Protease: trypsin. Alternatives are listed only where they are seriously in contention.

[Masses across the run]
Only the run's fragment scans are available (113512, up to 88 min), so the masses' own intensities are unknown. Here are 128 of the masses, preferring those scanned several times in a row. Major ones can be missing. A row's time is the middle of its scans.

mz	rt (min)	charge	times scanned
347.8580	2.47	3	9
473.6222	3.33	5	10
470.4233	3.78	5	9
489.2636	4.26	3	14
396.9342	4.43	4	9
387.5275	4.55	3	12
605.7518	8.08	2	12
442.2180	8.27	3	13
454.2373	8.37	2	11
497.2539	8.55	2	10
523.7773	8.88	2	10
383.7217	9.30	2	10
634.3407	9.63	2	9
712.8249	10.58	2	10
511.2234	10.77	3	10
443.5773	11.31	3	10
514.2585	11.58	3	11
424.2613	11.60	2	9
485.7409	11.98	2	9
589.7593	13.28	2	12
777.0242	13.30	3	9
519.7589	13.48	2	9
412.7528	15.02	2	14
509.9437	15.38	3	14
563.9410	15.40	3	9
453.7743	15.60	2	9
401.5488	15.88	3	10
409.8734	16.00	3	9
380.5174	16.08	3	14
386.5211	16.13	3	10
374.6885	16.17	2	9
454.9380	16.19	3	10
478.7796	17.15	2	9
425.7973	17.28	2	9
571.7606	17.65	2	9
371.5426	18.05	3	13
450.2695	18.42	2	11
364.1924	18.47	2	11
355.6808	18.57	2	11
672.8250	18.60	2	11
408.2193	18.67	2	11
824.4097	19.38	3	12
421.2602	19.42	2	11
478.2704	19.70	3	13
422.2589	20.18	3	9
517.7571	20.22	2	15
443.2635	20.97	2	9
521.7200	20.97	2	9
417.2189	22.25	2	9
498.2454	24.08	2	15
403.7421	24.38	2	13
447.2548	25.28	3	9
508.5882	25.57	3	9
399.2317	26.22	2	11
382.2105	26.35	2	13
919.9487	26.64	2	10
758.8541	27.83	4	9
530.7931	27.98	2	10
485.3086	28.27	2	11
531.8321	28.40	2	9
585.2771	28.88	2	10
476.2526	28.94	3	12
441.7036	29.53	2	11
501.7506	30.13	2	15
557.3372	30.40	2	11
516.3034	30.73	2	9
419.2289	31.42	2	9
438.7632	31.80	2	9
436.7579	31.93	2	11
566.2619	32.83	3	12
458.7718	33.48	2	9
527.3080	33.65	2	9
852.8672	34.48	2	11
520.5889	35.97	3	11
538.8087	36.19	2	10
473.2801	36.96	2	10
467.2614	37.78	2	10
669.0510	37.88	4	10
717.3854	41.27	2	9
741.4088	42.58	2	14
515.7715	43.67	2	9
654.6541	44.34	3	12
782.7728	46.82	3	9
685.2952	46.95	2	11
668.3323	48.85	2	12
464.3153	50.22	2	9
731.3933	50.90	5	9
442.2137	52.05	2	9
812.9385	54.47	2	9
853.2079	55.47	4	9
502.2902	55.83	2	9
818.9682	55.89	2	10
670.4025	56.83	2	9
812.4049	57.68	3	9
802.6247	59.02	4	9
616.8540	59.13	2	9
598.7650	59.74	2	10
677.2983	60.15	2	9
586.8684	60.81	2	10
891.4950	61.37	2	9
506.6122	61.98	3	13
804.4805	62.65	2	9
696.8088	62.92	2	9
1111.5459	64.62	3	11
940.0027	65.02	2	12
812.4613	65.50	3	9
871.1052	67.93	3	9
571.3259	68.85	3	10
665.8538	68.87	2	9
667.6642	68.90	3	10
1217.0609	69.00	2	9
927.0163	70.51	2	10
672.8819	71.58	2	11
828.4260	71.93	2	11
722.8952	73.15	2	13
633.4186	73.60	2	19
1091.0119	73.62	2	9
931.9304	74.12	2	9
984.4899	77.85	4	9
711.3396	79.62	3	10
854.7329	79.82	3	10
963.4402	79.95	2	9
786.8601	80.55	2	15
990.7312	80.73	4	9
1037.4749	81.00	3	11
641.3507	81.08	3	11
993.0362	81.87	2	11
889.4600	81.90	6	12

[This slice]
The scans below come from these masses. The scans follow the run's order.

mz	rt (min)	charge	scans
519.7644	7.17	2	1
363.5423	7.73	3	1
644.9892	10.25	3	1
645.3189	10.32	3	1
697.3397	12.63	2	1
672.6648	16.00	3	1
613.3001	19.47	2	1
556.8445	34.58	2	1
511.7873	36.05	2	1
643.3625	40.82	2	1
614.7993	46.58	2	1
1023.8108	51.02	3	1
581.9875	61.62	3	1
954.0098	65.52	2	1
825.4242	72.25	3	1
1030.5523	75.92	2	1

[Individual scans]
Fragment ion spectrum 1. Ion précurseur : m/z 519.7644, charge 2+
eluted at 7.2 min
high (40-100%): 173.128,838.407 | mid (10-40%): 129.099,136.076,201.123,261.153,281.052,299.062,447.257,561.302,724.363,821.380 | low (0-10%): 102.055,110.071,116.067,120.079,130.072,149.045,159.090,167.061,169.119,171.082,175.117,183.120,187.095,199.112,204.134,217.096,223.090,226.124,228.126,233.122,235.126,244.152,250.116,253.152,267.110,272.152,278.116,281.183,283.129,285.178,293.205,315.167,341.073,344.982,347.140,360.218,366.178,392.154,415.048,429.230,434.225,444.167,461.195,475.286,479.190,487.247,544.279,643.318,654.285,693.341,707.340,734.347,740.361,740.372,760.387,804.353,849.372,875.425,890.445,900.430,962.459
Peptide call: SLNYNSVGGK (prob. 99%)
Explained peaks: immonium Y 136.08; a2+ 173.13; b2+ 201.12; y2+ 204.13; internal-NY-CO 250.12; y3+ 261.15; y6-H2O++ 272.15; internal-NY 278.12; b3+ 315.17; y4+ 360.22; internal-NYN 392.15; y5+ 447.26; internal-NYNS 479.19; y6-NH3+ 544.28; y6+ 561.30; y7-NH3+ 707.34; y7+ 724.36; y8-NH3+ 821.38; y8+ 838.41

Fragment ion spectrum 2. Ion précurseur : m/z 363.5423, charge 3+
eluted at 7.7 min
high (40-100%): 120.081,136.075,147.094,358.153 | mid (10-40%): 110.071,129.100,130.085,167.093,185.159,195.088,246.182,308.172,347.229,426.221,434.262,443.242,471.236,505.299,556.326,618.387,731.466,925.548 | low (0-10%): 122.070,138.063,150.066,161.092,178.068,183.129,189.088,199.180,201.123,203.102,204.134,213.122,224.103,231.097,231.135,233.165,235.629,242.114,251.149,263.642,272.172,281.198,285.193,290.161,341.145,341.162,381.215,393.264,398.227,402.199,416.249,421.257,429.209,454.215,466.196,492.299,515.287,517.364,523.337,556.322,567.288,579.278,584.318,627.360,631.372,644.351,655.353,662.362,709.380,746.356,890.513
Peptide call: YGHLLASTVK (prob. 95%)
Explained peaks: immonium H 110.07; y1-NH3+ 130.09; immonium Y 136.08; internal-ST-CO 161.09; internal-GH-CO 167.09; internal-ST 189.09; internal-GH 195.09; internal-TV 201.12; y2+ 246.18; internal-HL 251.15; internal-GHL 308.17; y3+ 347.23; b3+ 358.15; y4-H2O+ 416.25; internal-GHLL 421.26; y4+ 434.26; a4+ 443.24; b4+ 471.24; y5+ 505.30; a5+ 556.33; b5+ 584.32; y6+ 618.39; a6+ 627.36; b6+ 655.35; y7+ 731.47; y9+ 925.55

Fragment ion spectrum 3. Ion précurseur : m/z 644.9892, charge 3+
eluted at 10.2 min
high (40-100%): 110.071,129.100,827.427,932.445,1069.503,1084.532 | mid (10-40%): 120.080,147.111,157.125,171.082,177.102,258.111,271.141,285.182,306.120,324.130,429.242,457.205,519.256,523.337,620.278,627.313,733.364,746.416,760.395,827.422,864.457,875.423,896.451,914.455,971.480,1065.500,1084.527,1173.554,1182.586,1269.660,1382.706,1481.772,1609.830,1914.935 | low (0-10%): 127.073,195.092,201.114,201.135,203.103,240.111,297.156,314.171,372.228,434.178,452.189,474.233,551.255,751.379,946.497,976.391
Peptide call: EGHQVSILHGDLQSQER (prob. 99%)
Explained peaks: immonium H 110.07; internal-QE 258.11; b3-H2O+ 306.12; b3+ 324.13; b4-H2O+ 434.18; b4+ 452.19; y4+ 519.26; b5+ 551.26; b6-H2O+ 620.28; b7-H2O+ 733.36; b7+ 751.38; y6+ 760.40; b8+ 864.46; y7+ 875.42; y8+ 932.45; y9+ 1069.50; y10+ 1182.59; y12+ 1382.71; y13+ 1481.77; y14+ 1609.83

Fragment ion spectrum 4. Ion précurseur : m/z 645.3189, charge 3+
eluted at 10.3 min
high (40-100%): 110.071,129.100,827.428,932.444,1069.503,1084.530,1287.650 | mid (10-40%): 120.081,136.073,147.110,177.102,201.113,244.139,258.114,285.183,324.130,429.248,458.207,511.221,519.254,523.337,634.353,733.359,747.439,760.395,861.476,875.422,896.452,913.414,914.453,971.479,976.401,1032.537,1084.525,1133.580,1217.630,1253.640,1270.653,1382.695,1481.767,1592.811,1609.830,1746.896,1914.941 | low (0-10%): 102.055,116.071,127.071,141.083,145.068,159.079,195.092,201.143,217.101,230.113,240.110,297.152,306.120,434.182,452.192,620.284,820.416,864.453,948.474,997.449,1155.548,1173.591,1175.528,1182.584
Peptide call: EGHQVSILHGDLQSQER picked at isotope +1 (prob. 90%)
Explained peaks: a1+ 102.06; immonium H 110.07; a2+ 159.08; b3-H2O+ 306.12; b3+ 324.13; b4-H2O+ 434.18; b4+ 452.19; y8-NH3++ 458.21; y4+ 519.25; b6-H2O+ 620.28; b7-H2O+ 733.36; y6+ 760.40; b8+ 864.45; y7+ 875.42; y8+ 932.44; y9+ 1069.50; b11-H2O+ 1155.55; y10+ 1182.58; y12+ 1382.70; y13+ 1481.77; y14-NH3+ 1592.81; y14+ 1609.83; y15+ 1746.90

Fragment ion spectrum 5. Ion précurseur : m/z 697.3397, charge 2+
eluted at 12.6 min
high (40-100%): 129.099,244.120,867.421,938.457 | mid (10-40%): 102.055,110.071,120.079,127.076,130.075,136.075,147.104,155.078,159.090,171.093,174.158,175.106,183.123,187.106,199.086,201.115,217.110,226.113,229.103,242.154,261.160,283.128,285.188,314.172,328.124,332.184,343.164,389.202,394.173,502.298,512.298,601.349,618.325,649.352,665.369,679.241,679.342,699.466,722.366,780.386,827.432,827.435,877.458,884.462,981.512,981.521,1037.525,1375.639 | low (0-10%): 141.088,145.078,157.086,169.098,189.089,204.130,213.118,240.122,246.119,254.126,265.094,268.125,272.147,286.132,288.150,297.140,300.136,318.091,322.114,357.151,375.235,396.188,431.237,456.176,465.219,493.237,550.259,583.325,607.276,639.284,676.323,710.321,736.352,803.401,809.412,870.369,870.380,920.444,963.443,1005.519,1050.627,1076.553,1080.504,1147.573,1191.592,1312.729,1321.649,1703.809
Peptide call: GNGQVASDYLGAGGK (prob. 99%)
Explained peaks: immonium Y 136.08; y2-NH3+ 187.11; y2+ 204.13; y3+ 261.16; b4+ 357.15; y6+ 502.30; y7+ 665.37; y8+ 780.39; y9+ 867.42; y10-H2O+ 920.44; y10+ 938.46; y11+ 1037.53; y12-H2O+ 1147.57

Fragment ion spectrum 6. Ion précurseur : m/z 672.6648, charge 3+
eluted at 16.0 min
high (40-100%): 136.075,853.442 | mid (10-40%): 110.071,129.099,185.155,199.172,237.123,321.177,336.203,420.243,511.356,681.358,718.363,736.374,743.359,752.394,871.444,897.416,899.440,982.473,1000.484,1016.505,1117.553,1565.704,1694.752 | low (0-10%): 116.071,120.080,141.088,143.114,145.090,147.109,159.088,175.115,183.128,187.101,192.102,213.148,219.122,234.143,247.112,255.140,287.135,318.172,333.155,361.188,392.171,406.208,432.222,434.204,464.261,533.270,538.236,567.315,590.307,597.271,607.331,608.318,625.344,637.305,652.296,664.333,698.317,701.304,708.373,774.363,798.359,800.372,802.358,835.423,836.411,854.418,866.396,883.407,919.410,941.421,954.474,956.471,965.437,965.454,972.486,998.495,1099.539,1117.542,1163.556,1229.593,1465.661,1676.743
Peptide call: VVHQGSQYTYTANFVSSK (prob. 99%)
Explained peaks: immonium H 110.07; immonium F 120.08; immonium Y 136.08; y2+ 234.14; internal-TAN 287.14; y3+ 321.18; internal-ANF 333.16; b3+ 336.20; internal-NFV 361.19; y4+ 420.24; internal-ANFV 432.22; internal-TANF 434.20; b4+ 464.26; y5+ 567.32; b6-H2O+ 590.31; b6+ 608.32; y6-NH3+ 664.33; y6+ 681.36; b7-H2O+ 718.36; b7+ 736.37; y7+ 752.39; y8-NH3+ 836.41; y8+ 853.44; a8+ 871.44; b16-NH3++ 883.41; b8+ 899.44; a9+ 972.49; b9-H2O+ 982.47; y9-H2O+ 998.50; b9+ 1000.48; y9+ 1016.51; y10-H2O+ 1099.54; y10+ 1117.55; b10+ 1163.56

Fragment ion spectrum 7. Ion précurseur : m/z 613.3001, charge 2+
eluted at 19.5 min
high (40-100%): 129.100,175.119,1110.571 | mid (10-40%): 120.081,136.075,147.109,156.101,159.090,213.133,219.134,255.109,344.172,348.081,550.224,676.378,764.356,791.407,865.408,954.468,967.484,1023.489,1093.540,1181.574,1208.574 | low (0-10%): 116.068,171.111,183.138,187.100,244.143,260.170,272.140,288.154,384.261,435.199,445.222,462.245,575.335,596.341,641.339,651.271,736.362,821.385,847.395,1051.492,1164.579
Peptide call: DRYDTITWR (prob. 99%)
Explained peaks: immonium Y 136.08; immonium W 159.09; y1+ 175.12; a2+ 244.14; b2-NH3+ 255.11; b2+ 272.14; y2-NH3+ 344.17; b3+ 435.20; y3-NH3+ 445.22; y3+ 462.25; b4+ 550.22; y4+ 575.34; b5+ 651.27; y5+ 676.38; a6+ 736.36; b6+ 764.36; y6+ 791.41; b7-H2O+ 847.40; b7+ 865.41; y7+ 954.47; a8+ 1023.49; b8+ 1051.49; y8-NH3+ 1093.54; y8+ 1110.57

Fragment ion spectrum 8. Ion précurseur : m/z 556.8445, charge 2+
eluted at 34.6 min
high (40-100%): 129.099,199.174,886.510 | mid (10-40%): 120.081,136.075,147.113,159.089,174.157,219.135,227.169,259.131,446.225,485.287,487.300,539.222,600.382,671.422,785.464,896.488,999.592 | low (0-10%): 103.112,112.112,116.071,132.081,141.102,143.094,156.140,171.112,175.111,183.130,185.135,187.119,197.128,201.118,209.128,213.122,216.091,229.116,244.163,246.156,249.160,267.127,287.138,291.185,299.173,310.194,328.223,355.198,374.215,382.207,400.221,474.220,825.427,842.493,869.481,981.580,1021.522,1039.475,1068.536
Peptide call: ILTNALLQAR (prob. 99%)
Explained peaks: y2+ 246.16; internal-NAL 299.17; b3+ 328.22; y3+ 374.22; internal-LTNA 400.22; y4+ 487.30; y5+ 600.38; y6+ 671.42; y7+ 785.46; y8-NH3+ 869.48; y8+ 886.51; y9-H2O+ 981.58; y9+ 999.59

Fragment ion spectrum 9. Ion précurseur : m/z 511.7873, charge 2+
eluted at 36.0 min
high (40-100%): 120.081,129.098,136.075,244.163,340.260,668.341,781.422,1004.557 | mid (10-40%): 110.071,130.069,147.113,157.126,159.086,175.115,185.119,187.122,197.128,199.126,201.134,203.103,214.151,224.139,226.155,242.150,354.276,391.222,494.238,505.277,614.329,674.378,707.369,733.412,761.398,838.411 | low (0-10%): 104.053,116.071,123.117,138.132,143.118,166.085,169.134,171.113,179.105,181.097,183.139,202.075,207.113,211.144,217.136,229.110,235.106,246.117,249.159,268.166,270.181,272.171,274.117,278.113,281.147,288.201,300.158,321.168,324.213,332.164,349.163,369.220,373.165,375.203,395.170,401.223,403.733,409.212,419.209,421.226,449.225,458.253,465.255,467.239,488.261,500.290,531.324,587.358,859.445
Peptide call: QLLYNFPK (prob. 95%)
Explained peaks: immonium F 120.08; immonium Y 136.08; y1+ 147.11; b2-H2O+ 224.14; y2-H2O+ 226.16; b2+ 242.15; y2+ 244.16; b4-H2O+ 500.29; y4+ 505.28; b5-H2O+ 614.33; y5+ 668.34; b6-H2O+ 761.40; y6+ 781.42

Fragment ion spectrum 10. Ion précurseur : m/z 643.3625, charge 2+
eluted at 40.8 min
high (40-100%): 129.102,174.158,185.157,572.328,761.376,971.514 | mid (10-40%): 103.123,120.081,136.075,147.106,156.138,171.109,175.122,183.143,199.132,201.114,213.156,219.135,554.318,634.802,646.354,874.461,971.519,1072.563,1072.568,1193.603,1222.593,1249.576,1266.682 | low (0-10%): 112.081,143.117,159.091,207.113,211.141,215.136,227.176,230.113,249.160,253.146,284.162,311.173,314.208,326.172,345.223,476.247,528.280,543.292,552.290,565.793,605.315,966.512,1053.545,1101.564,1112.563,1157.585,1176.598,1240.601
Peptide call: IVTPLDGITAER picked at isotope +1 (prob. 99%)
Explained peaks: y1+ 175.12; b2+ 213.16; b3+ 314.21; internal-PLD 326.17; y4+ 476.25; y10-NH3++ 528.28; y6+ 646.35; y7+ 761.38; y8+ 874.46; y9+ 971.51; y10+ 1072.56

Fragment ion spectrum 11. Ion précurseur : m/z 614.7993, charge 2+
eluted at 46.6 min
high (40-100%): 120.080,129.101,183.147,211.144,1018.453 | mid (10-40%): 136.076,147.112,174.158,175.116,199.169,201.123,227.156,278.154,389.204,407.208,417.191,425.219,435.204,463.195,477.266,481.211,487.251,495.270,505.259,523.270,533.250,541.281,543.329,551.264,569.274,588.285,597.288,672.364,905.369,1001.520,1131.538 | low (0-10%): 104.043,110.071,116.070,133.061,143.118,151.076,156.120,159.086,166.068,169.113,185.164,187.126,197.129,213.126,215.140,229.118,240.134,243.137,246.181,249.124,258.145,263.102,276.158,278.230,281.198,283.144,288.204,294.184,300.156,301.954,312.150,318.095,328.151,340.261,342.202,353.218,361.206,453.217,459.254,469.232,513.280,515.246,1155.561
Peptide call: PLLSDDYFMK (prob. 99%)
Explained peaks: immonium F 120.08; y1-H2O+ 129.10; immonium Y 136.08; y1+ 147.11; a2+ 183.15; b2+ 211.14; y2+ 278.15; internal-SDD 318.10; y3-H2O+ 407.21; y3+ 425.22; y4+ 588.29; y7+ 905.37; y8+ 1018.45; y9+ 1131.54

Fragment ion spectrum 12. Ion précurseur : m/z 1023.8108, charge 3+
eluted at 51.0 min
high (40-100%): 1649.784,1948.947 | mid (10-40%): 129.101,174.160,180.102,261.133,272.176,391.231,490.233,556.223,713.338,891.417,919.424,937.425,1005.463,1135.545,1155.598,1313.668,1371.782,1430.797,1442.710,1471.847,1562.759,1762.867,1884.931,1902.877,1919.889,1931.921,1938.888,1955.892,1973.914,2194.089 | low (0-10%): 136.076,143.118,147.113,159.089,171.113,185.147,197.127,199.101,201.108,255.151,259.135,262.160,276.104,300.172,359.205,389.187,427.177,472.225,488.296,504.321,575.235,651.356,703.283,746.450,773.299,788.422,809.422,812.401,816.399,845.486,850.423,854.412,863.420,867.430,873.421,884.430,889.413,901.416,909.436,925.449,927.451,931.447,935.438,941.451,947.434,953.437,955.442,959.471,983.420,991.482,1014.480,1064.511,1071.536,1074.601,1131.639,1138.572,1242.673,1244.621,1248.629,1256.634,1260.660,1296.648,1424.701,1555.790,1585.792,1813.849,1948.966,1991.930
Peptide call: no reliable match

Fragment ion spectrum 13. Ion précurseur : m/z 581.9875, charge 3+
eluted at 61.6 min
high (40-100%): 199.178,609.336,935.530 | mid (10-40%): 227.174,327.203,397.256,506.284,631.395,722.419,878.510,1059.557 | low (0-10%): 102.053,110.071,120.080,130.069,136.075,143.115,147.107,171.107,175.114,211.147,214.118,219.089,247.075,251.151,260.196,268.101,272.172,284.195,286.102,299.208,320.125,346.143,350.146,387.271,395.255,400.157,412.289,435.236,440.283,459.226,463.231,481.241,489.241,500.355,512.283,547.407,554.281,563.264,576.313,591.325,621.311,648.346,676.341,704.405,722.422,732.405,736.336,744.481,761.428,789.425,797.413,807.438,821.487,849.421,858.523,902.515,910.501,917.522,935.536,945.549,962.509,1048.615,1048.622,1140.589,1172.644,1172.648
Peptide call: ILDMVLPLIDDPHPR (prob. 90%)
Explained peaks: immonium H 110.07; a2+ 199.18; b2+ 227.17; y2+ 272.17; internal-DMV 346.14; internal-DPH 350.15; internal-LDMV 459.23; y4+ 506.28; internal-PLIDD 554.28; parent-NH3+++ 576.31; y5+ 621.31; y6+ 736.34; y7+ 849.42; y8+ 962.51; y9+ 1059.56; y10+ 1172.64

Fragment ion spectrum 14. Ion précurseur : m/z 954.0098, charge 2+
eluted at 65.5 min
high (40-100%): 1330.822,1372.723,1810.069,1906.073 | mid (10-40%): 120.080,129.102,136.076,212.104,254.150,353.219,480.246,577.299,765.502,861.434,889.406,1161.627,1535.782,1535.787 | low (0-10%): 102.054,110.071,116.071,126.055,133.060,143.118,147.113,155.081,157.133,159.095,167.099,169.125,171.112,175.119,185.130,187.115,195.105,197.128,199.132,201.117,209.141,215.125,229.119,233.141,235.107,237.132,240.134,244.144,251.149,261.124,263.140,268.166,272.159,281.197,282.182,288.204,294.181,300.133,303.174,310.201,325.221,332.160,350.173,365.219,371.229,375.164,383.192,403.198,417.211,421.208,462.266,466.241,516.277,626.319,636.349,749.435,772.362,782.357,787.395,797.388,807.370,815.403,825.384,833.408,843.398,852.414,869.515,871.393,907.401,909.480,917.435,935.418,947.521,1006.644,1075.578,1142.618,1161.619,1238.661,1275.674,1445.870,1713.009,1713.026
Peptide call: ALSVYPNPSDLLGIYQR picked at isotope +1 (prob. 99%)
Explained peaks: immonium Y 136.08; a2+ 157.13; y1+ 175.12; b2+ 185.13; b3-H2O+ 254.15; b3+ 272.16; y2+ 303.17; internal-SVY-H2O 332.16; internal-SVY 350.17; b4-H2O+ 353.22; b4+ 371.23; internal-YPN 375.16; y3+ 466.24; b5-H2O+ 516.28; y5+ 636.35; y6+ 749.44; y15++ 861.43; y16-NH3++ 909.48; y10+ 1161.63; y11+ 1275.67; y12+ 1372.72; y13+ 1535.79

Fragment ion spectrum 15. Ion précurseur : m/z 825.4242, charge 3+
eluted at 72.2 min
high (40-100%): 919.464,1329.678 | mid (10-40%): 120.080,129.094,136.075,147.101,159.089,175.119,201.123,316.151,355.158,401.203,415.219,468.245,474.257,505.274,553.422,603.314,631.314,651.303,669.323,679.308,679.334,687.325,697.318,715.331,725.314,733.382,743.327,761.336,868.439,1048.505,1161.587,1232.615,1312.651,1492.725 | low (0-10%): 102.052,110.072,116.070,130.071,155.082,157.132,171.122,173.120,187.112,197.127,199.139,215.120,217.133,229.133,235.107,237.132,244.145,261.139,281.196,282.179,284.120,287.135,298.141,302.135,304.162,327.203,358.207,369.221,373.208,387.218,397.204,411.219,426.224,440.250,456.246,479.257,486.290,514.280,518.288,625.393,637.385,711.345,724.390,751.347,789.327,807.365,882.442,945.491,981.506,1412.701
Peptide call: not identified

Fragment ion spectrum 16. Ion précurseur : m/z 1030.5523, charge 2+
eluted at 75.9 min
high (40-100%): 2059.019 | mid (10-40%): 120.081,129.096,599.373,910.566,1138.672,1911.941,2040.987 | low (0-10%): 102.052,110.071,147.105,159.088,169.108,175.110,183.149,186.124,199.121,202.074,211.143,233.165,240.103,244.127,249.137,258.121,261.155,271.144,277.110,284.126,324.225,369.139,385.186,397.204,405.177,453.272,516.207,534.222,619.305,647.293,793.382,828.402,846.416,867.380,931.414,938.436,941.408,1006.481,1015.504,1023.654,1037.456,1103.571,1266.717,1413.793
Peptide call: IFEQEFQDLPTLPLIEK (prob. 90%)
Explained peaks: immonium F 120.08; a2+ 233.17; b2+ 261.16; internal-LPL 324.23; internal-FEQ 405.18; internal-PLIE 453.27; y5+ 599.37; a5+ 619.31; b5+ 647.29; y8+ 910.57; y9+ 1023.65; b8+ 1037.46; y10+ 1138.67; y11+ 1266.72; y12+ 1413.79

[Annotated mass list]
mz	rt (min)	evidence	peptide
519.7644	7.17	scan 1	SLNYNSVGGK
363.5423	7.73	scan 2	YGHLLASTVK
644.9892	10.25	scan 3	EGHQVSILHGDLQSQER
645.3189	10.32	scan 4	EGHQVSILHGDLQSQER picked at isotope +1
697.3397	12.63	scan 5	GNGQVASDYLGAGGK
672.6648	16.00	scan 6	VVHQGSQYTYTANFVSSK
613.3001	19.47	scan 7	DRYDTITWR
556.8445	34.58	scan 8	ILTNALLQAR
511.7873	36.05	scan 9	QLLYNFPK
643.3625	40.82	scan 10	IVTPLDGITAER picked at isotope +1
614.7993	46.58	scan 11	PLLSDDYFMK
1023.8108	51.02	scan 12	not assigned
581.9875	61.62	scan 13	ILDMVLPLIDDPHPR
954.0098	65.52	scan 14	ALSVYPNPSDLLGIYQR picked at isotope +1
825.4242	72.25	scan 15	not assigned
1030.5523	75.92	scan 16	IFEQEFQDLPTLPLIEK